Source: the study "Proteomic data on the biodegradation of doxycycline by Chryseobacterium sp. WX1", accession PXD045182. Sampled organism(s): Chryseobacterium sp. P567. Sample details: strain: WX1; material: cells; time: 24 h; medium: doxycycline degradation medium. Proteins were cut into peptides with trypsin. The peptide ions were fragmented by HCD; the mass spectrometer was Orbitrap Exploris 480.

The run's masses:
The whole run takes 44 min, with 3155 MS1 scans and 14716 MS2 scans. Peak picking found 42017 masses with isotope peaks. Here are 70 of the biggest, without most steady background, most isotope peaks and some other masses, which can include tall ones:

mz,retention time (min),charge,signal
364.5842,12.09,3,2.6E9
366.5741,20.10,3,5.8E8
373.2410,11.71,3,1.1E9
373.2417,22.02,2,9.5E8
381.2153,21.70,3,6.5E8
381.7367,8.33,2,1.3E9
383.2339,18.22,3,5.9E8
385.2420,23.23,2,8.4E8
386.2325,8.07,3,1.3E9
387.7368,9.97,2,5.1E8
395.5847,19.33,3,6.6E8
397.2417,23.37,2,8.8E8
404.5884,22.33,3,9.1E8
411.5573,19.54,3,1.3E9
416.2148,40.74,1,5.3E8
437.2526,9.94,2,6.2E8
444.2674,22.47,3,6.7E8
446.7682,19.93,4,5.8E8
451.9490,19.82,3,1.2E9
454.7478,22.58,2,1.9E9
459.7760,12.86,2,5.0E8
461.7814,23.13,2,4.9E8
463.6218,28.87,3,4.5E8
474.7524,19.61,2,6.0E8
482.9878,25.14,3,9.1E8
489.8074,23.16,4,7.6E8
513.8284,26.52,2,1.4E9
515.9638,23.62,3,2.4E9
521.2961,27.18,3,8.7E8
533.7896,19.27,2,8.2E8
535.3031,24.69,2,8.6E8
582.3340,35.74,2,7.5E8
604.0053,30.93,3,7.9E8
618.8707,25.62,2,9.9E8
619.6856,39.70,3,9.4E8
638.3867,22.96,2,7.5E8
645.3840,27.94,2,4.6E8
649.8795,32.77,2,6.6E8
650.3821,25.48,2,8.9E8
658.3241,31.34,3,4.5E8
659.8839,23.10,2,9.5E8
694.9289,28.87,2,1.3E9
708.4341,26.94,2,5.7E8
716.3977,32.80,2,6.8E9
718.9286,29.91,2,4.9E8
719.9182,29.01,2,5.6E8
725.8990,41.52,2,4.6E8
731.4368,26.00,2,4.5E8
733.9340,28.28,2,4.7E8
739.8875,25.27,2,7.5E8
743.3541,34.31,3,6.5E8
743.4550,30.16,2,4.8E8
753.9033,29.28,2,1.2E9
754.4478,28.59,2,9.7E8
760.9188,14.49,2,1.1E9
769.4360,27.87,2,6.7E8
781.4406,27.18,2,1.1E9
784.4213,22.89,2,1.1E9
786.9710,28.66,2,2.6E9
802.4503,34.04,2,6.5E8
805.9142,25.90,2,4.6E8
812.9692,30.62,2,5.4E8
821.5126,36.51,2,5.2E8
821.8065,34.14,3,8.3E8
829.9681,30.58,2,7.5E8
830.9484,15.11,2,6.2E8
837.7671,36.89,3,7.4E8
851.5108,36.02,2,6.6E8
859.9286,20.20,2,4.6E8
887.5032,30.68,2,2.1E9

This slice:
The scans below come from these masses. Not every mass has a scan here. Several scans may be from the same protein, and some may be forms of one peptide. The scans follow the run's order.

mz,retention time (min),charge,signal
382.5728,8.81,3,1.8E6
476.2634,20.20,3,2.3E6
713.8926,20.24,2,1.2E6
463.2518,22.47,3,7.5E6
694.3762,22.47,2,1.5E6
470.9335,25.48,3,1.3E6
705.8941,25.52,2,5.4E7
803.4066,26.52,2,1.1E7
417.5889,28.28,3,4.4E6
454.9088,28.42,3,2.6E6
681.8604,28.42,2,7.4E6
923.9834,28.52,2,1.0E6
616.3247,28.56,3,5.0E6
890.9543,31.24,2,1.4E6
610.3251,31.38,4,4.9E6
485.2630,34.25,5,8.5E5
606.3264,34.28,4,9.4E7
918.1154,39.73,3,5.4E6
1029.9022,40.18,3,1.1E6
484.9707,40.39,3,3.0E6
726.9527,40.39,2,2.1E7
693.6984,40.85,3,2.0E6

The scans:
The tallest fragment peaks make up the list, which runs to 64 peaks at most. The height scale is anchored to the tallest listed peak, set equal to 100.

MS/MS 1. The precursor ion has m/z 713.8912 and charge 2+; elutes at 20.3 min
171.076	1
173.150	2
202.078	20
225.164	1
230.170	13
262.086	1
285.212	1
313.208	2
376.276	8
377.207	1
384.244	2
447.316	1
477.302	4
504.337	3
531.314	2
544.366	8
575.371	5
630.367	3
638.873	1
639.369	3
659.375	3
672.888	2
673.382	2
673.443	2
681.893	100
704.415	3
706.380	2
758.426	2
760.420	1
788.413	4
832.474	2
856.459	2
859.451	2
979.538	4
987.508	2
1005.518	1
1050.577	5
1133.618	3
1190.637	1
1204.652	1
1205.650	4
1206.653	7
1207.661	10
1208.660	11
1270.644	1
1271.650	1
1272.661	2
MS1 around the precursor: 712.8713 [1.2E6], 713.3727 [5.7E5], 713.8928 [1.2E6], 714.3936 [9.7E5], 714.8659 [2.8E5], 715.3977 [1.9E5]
Fragment matches: {"prec-CH4SO++": 681.89, "cleaved tag": 230.17, "y1+": 376.28, "y7+": 1050.58, "y3+": 575.37, "b5-CH4SO+": 788.41, "y6+": 979.54, "b4-CH4SO+": 659.38, "y4+": 704.42, "y2+": 504.34, "b2-CH4SO+": 384.24, "b6-CH4SO+": 859.45, "b3-CH4SO+": 531.31, "b7-CH4SO+": 987.51, "y5+": 832.47, "b1+": 377.21}
ID: (tmt)-M(ox)AFQEAQK(tmt) (90%)
Protein: 3-isopropylmalate dehydrogenase (leuB, A0A411DMT0, Chryseobacterium indologenes)

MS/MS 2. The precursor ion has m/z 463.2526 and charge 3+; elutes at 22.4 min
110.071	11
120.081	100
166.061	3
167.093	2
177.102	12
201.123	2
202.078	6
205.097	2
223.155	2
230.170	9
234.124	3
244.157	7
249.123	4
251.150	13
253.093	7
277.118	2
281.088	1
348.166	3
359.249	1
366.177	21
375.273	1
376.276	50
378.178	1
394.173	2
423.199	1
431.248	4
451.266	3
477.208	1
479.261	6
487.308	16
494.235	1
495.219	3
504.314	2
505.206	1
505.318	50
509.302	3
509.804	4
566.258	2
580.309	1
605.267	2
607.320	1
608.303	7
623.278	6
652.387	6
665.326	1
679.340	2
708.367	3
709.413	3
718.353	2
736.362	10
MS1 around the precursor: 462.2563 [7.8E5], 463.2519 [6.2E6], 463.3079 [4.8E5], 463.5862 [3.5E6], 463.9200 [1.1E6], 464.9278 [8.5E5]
Fragment matches: {"F immonium": 120.08, "y2+": 505.32, "y1+": 376.28, "b3+": 366.18, "y2-H2O+": 487.31, "b2+": 251.15, "internal GF-CO": 177.10, "H immonium": 110.07, "b7+": 736.36, "cleaved tag": 230.17, "b5+": 608.30, "internal HD": 253.09, "y2-H2O++": 244.16, "y3+": 652.39, "b4+": 479.26, "internal FE-CO": 249.12, "internal HDIE": 495.22, "y4+": 709.41, "a7+": 708.37, "b3-H2O+": 348.17, "a4+": 451.27, "a2+": 223.16, "internal FE": 277.12, "b7-H2O+": 718.35, "b6+": 679.34, "internal GF": 205.10, "a5+": 580.31, "y1-NH3+": 359.25}
ID: LHDIEAGFEK(tmt) (99%)
Protein: TonB-dependent receptor (EU348_13120, A0A411DNY0, Chryseobacterium indologenes)

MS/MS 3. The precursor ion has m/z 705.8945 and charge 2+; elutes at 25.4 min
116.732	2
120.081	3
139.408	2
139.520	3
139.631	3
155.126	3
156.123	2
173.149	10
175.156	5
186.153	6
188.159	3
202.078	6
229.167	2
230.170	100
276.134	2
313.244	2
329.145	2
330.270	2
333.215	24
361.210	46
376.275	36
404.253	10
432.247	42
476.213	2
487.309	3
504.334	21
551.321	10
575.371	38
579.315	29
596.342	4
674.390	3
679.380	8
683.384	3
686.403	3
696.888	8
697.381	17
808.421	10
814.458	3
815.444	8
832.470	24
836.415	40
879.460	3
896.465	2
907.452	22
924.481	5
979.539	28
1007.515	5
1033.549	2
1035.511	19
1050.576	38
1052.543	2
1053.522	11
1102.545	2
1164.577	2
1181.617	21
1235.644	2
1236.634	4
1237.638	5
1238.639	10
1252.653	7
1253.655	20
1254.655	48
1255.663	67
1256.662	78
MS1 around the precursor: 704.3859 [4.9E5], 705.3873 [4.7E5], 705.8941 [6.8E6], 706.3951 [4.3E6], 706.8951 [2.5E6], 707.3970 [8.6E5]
Against scan 1, this peptide measures about 15.99 Da lighter. The peaks in common include scan 1's y1+, y2+, y3+, y5+, y6+ and y7+. Moved by the same mass: that scan's b1+ to 361.21.
Fragment matches: {"cleaved tag": 230.17, "b1+": 361.21, "b2+": 432.25, "b5+": 836.42, "y7+": 1050.58, "y3+": 575.37, "y1+": 376.28, "b3+": 579.32, "y6+": 979.54, "a1+": 333.22, "y5+": 832.47, "b6+": 907.45, "y2+": 504.33, "b7+": 1035.51, "prec-NH3++": 697.38, "a2+": 404.25, "a5+": 808.42, "a3+": 551.32, "y5-NH3+": 815.44, "prec-H2O++": 696.89, "a7+": 1007.52, "a6+": 879.46, "y2-NH3+": 487.31, "y4-H2O+": 686.40, "F immonium": 120.08, "y5-H2O+": 814.46, "internal AFQE": 476.21, "internal FQ": 276.13, "y7-NH3+": 1033.55, "internal QEA": 329.15}
ID: (tmt)-MAFQEAQK(tmt) (99%)
Protein: 3-isopropylmalate dehydrogenase (leuB, A0A411DMT0, Chryseobacterium indologenes)

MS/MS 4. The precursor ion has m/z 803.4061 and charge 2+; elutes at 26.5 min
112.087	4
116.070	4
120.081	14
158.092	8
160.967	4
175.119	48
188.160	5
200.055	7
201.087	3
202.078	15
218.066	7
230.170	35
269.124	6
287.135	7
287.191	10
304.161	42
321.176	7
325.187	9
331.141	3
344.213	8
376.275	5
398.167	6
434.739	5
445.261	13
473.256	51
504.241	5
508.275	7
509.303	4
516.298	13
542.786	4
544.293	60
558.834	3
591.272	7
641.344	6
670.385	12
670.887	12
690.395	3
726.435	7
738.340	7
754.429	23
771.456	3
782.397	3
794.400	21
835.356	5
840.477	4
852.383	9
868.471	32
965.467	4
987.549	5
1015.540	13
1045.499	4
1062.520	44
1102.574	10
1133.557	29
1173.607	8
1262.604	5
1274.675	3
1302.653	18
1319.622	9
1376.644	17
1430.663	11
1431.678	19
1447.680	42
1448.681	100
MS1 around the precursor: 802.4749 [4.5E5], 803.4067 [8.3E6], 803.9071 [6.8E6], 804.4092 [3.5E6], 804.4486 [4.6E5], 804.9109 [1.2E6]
Fragment matches: {"b4+": 544.29, "b3+": 473.26, "y1+": 175.12, "y9+": 1062.52, "y2+": 304.16, "cleaved tag": 230.17, "b7+": 868.47, "y10+": 1133.56, "b6+": 754.43, "prec-H2O++": 794.40, "b11+": 1302.65, "F immonium": 120.08, "b8+": 1015.54, "a4+": 516.30, "a3+": 445.26, "b9+": 1102.57, "b1+": 287.19, "internal PLN": 325.19, "y12+": 1319.62, "y7+": 852.38, "b2+": 344.21, "b10+": 1173.61, "y1-NH3+": 158.09, "y6+": 738.34, "a6+": 726.44, "y5+": 591.27, "y2-NH3+": 287.14, "b5+": 641.34, "a8+": 987.55, "y11+": 1262.60, "y7-NH3+": 835.36, "y4+": 504.24, "y9-NH3+": 1045.50, "R-NH3 immonium": 112.09, "a7+": 840.48, "y8+": 965.47, "internal EA": 201.09}
ID: (tmt)-GGEAPLNFSAEER (99%)
Protein: Large ribosomal subunit protein bL25 (rplY, A0A1Z3W7D0, Chryseobacterium indologenes)

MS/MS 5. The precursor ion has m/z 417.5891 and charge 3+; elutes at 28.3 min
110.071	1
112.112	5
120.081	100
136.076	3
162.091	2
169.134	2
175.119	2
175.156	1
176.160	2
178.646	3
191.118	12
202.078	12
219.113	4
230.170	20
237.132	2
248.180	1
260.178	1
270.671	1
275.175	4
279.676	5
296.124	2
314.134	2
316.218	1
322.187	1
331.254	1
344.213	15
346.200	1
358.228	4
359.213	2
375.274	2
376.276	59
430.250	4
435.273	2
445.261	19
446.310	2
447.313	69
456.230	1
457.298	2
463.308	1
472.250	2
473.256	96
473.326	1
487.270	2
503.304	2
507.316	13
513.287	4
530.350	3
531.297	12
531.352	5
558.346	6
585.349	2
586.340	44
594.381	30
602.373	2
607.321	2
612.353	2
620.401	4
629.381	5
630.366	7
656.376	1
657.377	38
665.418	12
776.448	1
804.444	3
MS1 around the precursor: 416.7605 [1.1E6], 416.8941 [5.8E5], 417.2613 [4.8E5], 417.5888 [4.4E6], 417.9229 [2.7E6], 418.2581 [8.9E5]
Fragment matches: {"F immonium": 120.08, "b2+": 473.26, "y2+": 447.31, "y1+": 376.28, "b3+": 586.34, "b4+": 657.38, "y3+": 594.38, "cleaved tag": 230.17, "a2+": 445.26, "b1+": 344.21, "y4+": 665.42, "internal AF-CO": 191.12, "a3+": 558.35, "a4+": 629.38, "internal AF": 219.11, "b5+": 804.44, "a1+": 316.22, "b2-NH3+": 456.23, "a5+": 776.45}
ID: (tmt)-NEIAFAK(tmt) (80%) or (tmt)-NELAFAK(tmt) (15%)
The I/L forms fit the peaks equally well.
Protein: a variant or close relative of TolC family protein (EU348_02265, A0A411DI96, Chryseobacterium indologenes)

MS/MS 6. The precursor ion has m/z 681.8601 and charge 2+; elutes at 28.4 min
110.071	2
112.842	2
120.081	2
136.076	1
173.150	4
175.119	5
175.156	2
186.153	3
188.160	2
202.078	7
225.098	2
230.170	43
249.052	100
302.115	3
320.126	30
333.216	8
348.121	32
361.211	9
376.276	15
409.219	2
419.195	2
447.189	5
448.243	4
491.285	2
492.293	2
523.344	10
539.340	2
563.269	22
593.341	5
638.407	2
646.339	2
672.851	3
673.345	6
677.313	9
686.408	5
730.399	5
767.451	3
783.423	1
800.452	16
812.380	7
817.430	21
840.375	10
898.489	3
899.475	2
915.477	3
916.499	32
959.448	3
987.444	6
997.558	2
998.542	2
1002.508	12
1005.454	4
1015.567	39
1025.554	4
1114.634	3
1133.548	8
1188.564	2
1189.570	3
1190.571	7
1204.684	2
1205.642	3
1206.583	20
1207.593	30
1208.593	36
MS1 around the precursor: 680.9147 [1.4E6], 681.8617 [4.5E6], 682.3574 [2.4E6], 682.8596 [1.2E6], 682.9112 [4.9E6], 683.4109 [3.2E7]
Fragment matches: {"cleaved tag": 230.17, "b3+": 563.27, "y4+": 800.45, "y1+": 376.28, "y6+": 1002.51, "y2+": 523.34, "b5+": 840.38, "b1+": 361.21, "b4+": 677.31, "a1+": 333.22, "a5+": 812.38, "b6+": 987.44, "prec-NH3++": 673.35, "y3+": 686.41, "b2+": 448.24, "prec-H2O++": 672.85, "y5+": 915.48, "a6+": 959.45, "F immonium": 120.08, "y4-NH3+": 783.42, "Y immonium": 136.08}
ID: (tmt)-MSDNYFK(tmt) (99%)
Protein: 3-isopropylmalate dehydrogenase (leuB, A0A411DMT0, Chryseobacterium indologenes)

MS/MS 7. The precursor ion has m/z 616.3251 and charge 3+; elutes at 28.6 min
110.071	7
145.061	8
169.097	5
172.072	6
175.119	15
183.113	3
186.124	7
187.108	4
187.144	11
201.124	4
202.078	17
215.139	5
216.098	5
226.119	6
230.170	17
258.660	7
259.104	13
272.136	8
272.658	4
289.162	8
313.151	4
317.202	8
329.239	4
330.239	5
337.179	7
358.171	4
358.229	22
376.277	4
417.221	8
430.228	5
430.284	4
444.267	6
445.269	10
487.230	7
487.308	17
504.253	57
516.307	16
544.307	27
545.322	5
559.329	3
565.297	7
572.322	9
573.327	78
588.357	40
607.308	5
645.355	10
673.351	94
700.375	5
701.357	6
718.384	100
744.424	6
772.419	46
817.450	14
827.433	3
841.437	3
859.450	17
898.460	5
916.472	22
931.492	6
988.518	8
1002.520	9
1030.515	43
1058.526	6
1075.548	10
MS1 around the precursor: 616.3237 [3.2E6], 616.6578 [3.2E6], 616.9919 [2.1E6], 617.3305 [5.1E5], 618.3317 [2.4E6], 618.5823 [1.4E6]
Fragment matches: {"y6+": 718.38, "b3+": 673.35, "y4+": 504.25, "b4+": 772.42, "b7+": 1030.52, "b2+": 544.31, "b6+": 916.47, "b1+": 358.23, "b5+": 859.45, "cleaved tag": 230.17, "a2+": 516.31, "y1+": 175.12, "y7+": 817.45, "internal SGN": 259.10, "internal TL-CO": 187.14, "a3+": 645.36, "y10+": 1075.55, "a7+": 1002.52, "y9+": 988.52, "y3+": 417.22, "y2+": 289.16, "y2-NH3+": 272.14, "internal SG": 145.06, "y4-NH3+": 487.23, "internal GN": 172.07, "y10-NH3+": 1058.53, "y8+": 931.49, "y6-NH3+": 701.36, "a4+": 744.42, "b6-H2O+": 898.46, "internal SQ": 216.10, "y6-H2O+": 700.38, "internal TLSQ": 430.23, "internal VS-H2O": 169.10, "internal TL": 215.14, "internal VT": 201.12, "internal VSGN": 358.17, "internal VS": 187.11, "internal VT-H2O": 183.11, "b5-H2O+": 841.44}
ID: (tmt)-QWEVSGNVTLSQNR (99%)
Protein: TonB-dependent receptor (EU348_13120, A0A411DNY0, Chryseobacterium indologenes)

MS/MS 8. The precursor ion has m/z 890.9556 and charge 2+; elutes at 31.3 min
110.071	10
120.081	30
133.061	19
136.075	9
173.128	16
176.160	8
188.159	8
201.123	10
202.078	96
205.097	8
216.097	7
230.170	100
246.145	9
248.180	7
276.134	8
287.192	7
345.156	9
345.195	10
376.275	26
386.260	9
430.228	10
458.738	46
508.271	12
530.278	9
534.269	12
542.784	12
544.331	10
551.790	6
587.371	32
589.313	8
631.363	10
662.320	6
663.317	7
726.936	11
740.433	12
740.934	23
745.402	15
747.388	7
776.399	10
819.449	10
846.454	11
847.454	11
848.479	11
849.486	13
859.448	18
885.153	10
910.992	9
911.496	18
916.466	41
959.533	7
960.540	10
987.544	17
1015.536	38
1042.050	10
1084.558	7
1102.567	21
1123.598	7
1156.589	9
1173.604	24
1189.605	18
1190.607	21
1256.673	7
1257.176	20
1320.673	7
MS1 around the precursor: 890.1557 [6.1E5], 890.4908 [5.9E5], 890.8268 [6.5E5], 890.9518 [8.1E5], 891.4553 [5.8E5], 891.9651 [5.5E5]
Fragment matches: {"cleaved tag": 230.17, "b8+": 916.47, "b9+": 1015.54, "F immonium": 120.08, "b11+": 1173.60, "b10+": 1102.57, "y1+": 133.06, "b7+": 859.45, "a9+": 987.54, "b6+": 745.40, "b4+": 544.33, "b5+": 631.36, "b11-NH3+": 1156.59, "b2+": 386.26, "y2+": 246.15, "internal AFG": 276.13, "internal GAS": 216.10, "b10-H2O+": 1084.56, "b1+": 287.19, "b12+": 1320.67, "y7-NH3+": 662.32}
ID: (tmt)-GVGTSNNGVSAFGASIN (99%)
Protein: TonB-dependent receptor (EU348_13120, A0A411DNY0, Chryseobacterium indologenes)

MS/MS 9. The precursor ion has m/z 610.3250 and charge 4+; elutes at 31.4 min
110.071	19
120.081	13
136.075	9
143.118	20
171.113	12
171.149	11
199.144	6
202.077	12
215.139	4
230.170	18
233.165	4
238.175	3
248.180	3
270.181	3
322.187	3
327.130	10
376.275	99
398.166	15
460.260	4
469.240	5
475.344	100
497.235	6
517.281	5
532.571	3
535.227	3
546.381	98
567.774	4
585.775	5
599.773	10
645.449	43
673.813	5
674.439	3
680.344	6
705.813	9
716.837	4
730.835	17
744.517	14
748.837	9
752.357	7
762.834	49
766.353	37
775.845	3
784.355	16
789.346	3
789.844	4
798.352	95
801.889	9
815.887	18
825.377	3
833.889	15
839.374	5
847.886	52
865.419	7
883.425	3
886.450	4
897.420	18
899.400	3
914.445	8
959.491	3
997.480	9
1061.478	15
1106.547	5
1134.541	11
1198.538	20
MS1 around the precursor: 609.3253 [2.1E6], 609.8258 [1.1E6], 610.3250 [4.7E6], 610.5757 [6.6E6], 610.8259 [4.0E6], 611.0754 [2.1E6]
Fragment matches: {"y2+": 475.34, "y1+": 376.28, "y3+": 546.38, "b12++": 798.35, "b13++": 847.89, "b11++": 762.83, "y4+": 645.45, "internal AV-CO": 143.12, "b8+": 1198.54, "H immonium": 110.07, "cleaved tag": 230.17, "b14++": 897.42, "b7+": 1061.48, "internal PDNA": 398.17, "y5+": 744.52, "F immonium": 120.08, "internal AV": 171.11, "internal VV-CO": 171.15, "b8-CH4SO+": 1134.54, "internal PDN": 327.13, "b8++": 599.77, "b10++": 705.81, "Y immonium": 136.08, "b7-CH4SO+": 997.48, "b6+": 914.45, "b4+": 680.34, "internal PDNAV": 497.24, "internal VV": 199.14, "b3+": 517.28, "b13-NH3++": 839.37, "a6+": 886.45, "b12-NH3++": 789.84, "b2+": 460.26, "b12-H2O++": 789.35, "y2++": 238.18, "internal AVV": 270.18}
ID: (tmt)-TEGYSFM(ox)HPDNAVVVAVK(tmt) (99%)
Protein: Large ribosomal subunit protein bL25 (rplY, A0A1Z3W7D0, Chryseobacterium indologenes)

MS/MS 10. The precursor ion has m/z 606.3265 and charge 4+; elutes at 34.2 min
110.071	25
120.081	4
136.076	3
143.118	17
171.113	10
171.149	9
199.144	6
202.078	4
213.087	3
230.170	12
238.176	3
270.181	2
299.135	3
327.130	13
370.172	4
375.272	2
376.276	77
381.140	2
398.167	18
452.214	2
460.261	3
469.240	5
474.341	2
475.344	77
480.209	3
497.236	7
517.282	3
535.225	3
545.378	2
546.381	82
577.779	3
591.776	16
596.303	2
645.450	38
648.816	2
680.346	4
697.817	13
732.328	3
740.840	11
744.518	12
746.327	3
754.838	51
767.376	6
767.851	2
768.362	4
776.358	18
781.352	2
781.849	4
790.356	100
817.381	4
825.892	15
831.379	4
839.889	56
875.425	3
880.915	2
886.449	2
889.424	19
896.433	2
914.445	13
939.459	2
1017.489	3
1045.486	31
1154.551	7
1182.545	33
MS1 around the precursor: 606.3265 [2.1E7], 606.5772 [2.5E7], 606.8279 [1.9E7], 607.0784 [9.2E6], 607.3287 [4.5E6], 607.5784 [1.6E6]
Against scan 9, this peptide measures about 15.99 Da lighter. The peaks in common include that scan's b4+, b6+, y1+, y2+, y2++, y3+, y4+ and y5+. Shifted by that mass, divided by the ion's charge: that scan's b7+ to 1045.49, b8+ to 1182.55, b8++ to 591.78, b10++ to 697.82, b11++ to 754.84.
Fragment matches: {"b12++": 790.36, "y3+": 546.38, "y1+": 376.28, "y2+": 475.34, "b13++": 839.89, "b11++": 754.84, "y4+": 645.45, "b8+": 1182.55, "b7+": 1045.49, "H immonium": 110.07, "b14++": 889.42, "internal PDNA": 398.17, "internal AV-CO": 143.12, "b8++": 591.78, "b6+": 914.45, "b10++": 697.82, "internal PDN": 327.13, "y5+": 744.52, "cleaved tag": 230.17, "internal AV": 171.11, "internal VV-CO": 171.15, "internal PDNAV": 497.24, "a8+": 1154.55, "b5+": 767.38, "internal VV": 199.14, "F immonium": 120.08, "b4+": 680.35, "b13-NH3++": 831.38, "b12-NH3++": 781.85, "Y immonium": 136.08, "b2+": 460.26, "internal PD": 213.09, "a7+": 1017.49, "y2++": 238.18, "b11-NH3++": 746.33, "b3+": 517.28, "internal AVV": 270.18, "b12-H2O++": 781.35, "internal PDNAVV": 596.30, "b6-H2O+": 896.43, "b14-NH3++": 880.92, "a6+": 886.45}
ID: (tmt)-TEGYSFMHPDNAVVVAVK(tmt) (99%)
Protein: Large ribosomal subunit protein bL25 (rplY, A0A1Z3W7D0, Chryseobacterium indologenes)

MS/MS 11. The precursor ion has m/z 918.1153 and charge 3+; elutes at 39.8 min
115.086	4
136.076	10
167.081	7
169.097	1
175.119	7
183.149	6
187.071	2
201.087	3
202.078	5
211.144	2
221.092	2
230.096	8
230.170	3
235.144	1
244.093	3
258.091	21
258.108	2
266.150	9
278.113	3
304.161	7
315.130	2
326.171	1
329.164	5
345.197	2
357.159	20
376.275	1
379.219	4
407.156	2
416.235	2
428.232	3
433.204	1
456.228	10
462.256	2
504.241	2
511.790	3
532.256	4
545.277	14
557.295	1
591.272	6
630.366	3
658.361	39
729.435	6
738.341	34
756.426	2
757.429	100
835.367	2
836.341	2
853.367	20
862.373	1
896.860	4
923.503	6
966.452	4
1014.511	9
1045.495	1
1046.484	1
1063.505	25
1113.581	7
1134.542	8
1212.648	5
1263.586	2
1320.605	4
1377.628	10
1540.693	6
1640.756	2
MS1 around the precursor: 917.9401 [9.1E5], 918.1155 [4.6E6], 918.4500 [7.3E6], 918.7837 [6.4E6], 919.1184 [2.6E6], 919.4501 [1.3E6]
Against scan 4, this peptide measures about 1146.53 Da heavier. Recurring here: that scan's y1+, y2+, y4+, y5+ and y6+.
Fragment matches: {"b5+": 757.43, "b4+": 658.36, "y6+": 738.34, "y9+": 1063.51, "internal PC(cam)": 258.09, "internal VPC(cam)": 357.16, "y7+": 853.37, "b3+": 545.28, "y13+": 1377.63, "Y immonium": 136.08, "internal VPC(cam)V": 456.23, "b7+": 1014.51, "y10+": 1134.54, "internal PC(cam)-CO": 230.10, "b8+": 1113.58, "y1+": 175.12, "y2+": 304.16, "a5+": 729.44, "y5+": 591.27, "y14+": 1540.69, "internal PL-CO": 183.15, "b9+": 1212.65, "y12+": 1320.61, "y9++": 532.26, "y8+": 966.45, "internal GGE": 244.09, "a4+": 630.37, "internal YGG": 278.11, "cleaved tag": 230.17, "internal AE": 201.09, "y7-NH3+": 836.34, "internal PL": 211.14, "internal GGEA": 315.13, "b1+": 345.20, "internal GE": 187.07, "internal YGGE": 407.16, "y11+": 1263.59, "y4+": 504.24, "internal YG": 221.09, "b2+": 416.24, "internal GEA": 258.11, "internal AP": 169.10, "y3+": 433.20, "internal PLN(deam)": 326.17, "y9-NH3+": 1046.48, "y9-H2O+": 1045.50}
ID: (tmt)-DAELVPC(cam)VVYGGEAPLN(deam)FSAEER (99%)
Protein: Large ribosomal subunit protein bL25 (rplY, A0A1Z3W7D0, Chryseobacterium indologenes)

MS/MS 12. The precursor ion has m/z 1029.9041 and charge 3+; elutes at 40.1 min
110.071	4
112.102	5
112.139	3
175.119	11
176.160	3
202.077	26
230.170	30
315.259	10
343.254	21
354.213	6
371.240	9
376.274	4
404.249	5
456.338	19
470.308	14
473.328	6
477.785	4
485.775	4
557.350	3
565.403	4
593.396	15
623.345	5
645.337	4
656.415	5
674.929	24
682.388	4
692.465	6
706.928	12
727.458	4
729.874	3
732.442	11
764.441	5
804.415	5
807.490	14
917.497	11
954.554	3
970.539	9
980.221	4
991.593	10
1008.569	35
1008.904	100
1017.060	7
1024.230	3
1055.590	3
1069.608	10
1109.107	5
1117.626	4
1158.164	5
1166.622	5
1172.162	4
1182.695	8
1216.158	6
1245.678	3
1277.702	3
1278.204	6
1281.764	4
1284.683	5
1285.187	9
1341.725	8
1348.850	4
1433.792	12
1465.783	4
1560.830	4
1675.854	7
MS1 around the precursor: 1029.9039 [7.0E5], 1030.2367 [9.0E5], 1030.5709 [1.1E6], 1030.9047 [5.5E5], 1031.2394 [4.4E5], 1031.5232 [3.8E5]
Fragment matches: {"prec-CH4SO+++ iso1": 1008.90, "prec-CH4SO+++": 1008.57, "cleaved tag": 230.17, "y10-CH4SO++": 674.93, "b1+": 343.25, "b2+": 456.34, "b3+": 593.40, "y4+": 470.31, "b5+": 807.49, "y10++": 706.93, "y11-CH4SO++": 732.44, "y1+": 175.12, "y9-CH4SO+": 991.59, "a1+": 315.26, "y3+": 371.24, "b13++": 1017.06, "b12+": 1675.85, "b4+": 692.47, "y3-NH3+": 354.21, "b5++": 404.25, "b8++": 623.35, "y11++": 764.44, "y6-CH4SO+": 682.39, "y10-CH4SO+": 1348.85, "b11+": 1560.83, "H immonium": 110.07, "b7+": 1117.63, "a3+": 565.40, "b6++": 477.79, "b8+": 1245.68, "b6+": 954.55, "y9+": 1055.59, "prec-NH3+++": 1024.23}
ID: (tmt)-ILHVDFYQLSDDK(tmt)PVIM(ox)EVPVR (99%)
Protein: Large ribosomal subunit protein bL25 (rplY, A0A1Z3W7D0, Chryseobacterium indologenes)

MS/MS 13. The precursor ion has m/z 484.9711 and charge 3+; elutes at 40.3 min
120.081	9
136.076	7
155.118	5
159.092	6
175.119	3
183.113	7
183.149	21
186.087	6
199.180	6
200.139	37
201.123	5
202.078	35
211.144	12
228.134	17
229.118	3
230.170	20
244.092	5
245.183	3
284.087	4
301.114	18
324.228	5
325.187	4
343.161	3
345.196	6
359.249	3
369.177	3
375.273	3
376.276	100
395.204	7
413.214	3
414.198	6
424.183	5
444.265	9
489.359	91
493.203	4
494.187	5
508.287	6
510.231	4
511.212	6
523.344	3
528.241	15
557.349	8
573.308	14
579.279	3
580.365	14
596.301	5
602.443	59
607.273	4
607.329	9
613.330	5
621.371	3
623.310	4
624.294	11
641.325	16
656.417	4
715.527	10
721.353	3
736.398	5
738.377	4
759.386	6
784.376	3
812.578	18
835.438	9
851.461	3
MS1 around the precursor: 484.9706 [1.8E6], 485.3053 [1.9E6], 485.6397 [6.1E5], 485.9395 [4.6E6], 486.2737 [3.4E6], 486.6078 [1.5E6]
Fragment matches: {"y1+": 376.28, "y2+": 489.36, "y3+": 602.44, "a2+": 200.14, "internal LP-CO": 183.15, "cleaved tag": 230.17, "y5+": 812.58, "internal GQD": 301.11, "b2+": 228.13, "b6+": 641.33, "b5+": 528.24, "internal LP": 211.14, "b6-NH3+": 624.29, "y4+": 715.53, "b4-H2O+": 395.20, "internal GQ": 186.09, "internal LGQD": 414.20, "b5-NH3+": 511.21, "internal LPI": 324.23, "internal DL-CO": 201.12, "a6+": 613.33, "internal QD": 244.09, "b7+": 738.38, "b5-H2O+": 510.23, "b6-H2O+": 623.31, "y2++": 245.18, "b7-NH3+": 721.35, "internal DL": 229.12, "b8+": 851.46, "b4+": 413.21, "y1-NH3+": 359.25}
ID: NLGQDLPILLK(tmt) (99%)
Protein: TonB-dependent receptor (EU348_13120, A0A411DNY0, Chryseobacterium indologenes)

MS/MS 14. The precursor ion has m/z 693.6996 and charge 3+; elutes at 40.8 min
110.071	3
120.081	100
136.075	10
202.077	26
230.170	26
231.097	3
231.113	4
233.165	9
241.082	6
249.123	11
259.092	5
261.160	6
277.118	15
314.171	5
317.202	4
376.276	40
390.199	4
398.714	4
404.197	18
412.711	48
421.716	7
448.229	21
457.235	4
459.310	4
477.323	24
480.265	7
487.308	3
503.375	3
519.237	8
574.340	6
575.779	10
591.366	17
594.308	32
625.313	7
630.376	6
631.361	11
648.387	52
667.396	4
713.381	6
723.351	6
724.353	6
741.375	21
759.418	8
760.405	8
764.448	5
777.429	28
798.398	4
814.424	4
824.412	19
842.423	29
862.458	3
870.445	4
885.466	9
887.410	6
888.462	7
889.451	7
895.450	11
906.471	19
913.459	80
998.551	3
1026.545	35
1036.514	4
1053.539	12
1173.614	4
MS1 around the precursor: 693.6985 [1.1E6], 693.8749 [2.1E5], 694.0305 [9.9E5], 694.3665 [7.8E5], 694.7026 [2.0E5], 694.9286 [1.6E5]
Fragment matches: {"F immonium": 120.08, "b6+": 913.46, "y4+": 648.39, "y1+": 376.28, "b7+": 1026.55, "b3+": 594.31, "b5+": 842.42, "y5+": 777.43, "cleaved tag": 230.17, "y2+": 477.32, "b4+": 741.38, "y6+": 906.47, "b5-H2O+": 824.41, "y3+": 591.37, "internal FE": 277.12, "y7+": 1053.54, "y4-NH3+": 631.36, "internal FT": 249.12, "b6-H2O+": 895.45, "Y immonium": 136.08, "internal LF-CO": 233.17, "a6+": 885.47, "y5-H2O+": 759.42, "y5-NH3+": 760.41, "y6-H2O+": 888.46, "b2+": 480.27, "y6-NH3+": 889.45, "a4+": 713.38, "internal LF": 261.16, "b4-NH3+": 724.35, "y4-H2O+": 630.38, "internal EE-H2O": 241.08, "y3-NH3+": 574.34, "internal EE": 259.09, "b8+": 1173.61, "internal FT-H2O": 231.11, "internal LFE": 390.20, "y7-NH3+": 1036.51, "a5+": 814.42, "y2-H2O+": 459.31, "b1+": 317.20, "internal EE-CO": 231.10, "a7+": 998.55}
ID: (tmt)-SYNFTALFEEGNTK(tmt) (99%)
Protein: TonB-dependent receptor (EU348_13120, A0A411DNY0, Chryseobacterium indologenes)

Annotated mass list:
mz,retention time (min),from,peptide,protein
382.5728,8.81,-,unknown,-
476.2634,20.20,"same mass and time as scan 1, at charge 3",(tmt)-M(ox)AFQEAQK(tmt),leuB
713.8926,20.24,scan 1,(tmt)-M(ox)AFQEAQK(tmt),leuB
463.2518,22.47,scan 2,LHDIEAGFEK(tmt),TonB-dependent receptor (A0A411DNY0)
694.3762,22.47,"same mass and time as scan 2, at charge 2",LHDIEAGFEK(tmt),TonB-dependent receptor (A0A411DNY0)
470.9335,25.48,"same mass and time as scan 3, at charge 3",(tmt)-MAFQEAQK(tmt),leuB
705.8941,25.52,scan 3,(tmt)-MAFQEAQK(tmt),leuB
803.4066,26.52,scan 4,(tmt)-GGEAPLNFSAEER,rplY
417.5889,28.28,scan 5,(tmt)-NEIAFAK(tmt) (I or L uncertain),a variant or close relative of TolC family protein (A0A411DI96)
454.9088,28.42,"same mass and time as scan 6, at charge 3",(tmt)-MSDNYFK(tmt),leuB
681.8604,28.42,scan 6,(tmt)-MSDNYFK(tmt),leuB
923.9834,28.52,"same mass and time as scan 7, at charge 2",(tmt)-QWEVSGNVTLSQNR,TonB-dependent receptor (A0A411DNY0)
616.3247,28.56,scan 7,(tmt)-QWEVSGNVTLSQNR,TonB-dependent receptor (A0A411DNY0)
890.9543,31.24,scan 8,(tmt)-GVGTSNNGVSAFGASIN,TonB-dependent receptor (A0A411DNY0)
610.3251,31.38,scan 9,(tmt)-TEGYSFM(ox)HPDNAVVVAVK(tmt),rplY
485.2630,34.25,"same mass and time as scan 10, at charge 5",(tmt)-TEGYSFMHPDNAVVVAVK(tmt),rplY
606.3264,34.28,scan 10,(tmt)-TEGYSFMHPDNAVVVAVK(tmt),rplY
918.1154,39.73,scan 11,(tmt)-DAELVPC(cam)VVYGGEAPLN(deam)FSAEER,rplY
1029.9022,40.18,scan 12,(tmt)-ILHVDFYQLSDDK(tmt)PVIM(ox)EVPVR,rplY
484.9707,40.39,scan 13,NLGQDLPILLK(tmt),TonB-dependent receptor (A0A411DNY0)
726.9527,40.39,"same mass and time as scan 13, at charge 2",NLGQDLPILLK(tmt),TonB-dependent receptor (A0A411DNY0)
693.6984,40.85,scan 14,(tmt)-SYNFTALFEEGNTK(tmt),TonB-dependent receptor (A0A411DNY0)

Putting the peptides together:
- Scans 1, 3 and 6: 2 peptides of 3-isopropylmalate dehydrogenase (leuB, A0A411DMT0, Chryseobacterium indologenes). These scans cover residues 1-7 and 175-182 of its 374 residues.
- Scans 2, 7, 8, 13 and 14: 5 peptides of TonB-dependent receptor (EU348_13120, A0A411DNY0, Chryseobacterium indologenes). These scans cover residues 56-66, 133-149, 213-226, 498-507 and 563-576 of its 705 residues.
- Scans 4, 9, 10, 11 and 12: 4 peptides of Large ribosomal subunit protein bL25 (rplY, A0A1Z3W7D0, Chryseobacterium indologenes). These scans cover residues 24-46, 85-106 and 160-177 of its 217 residues.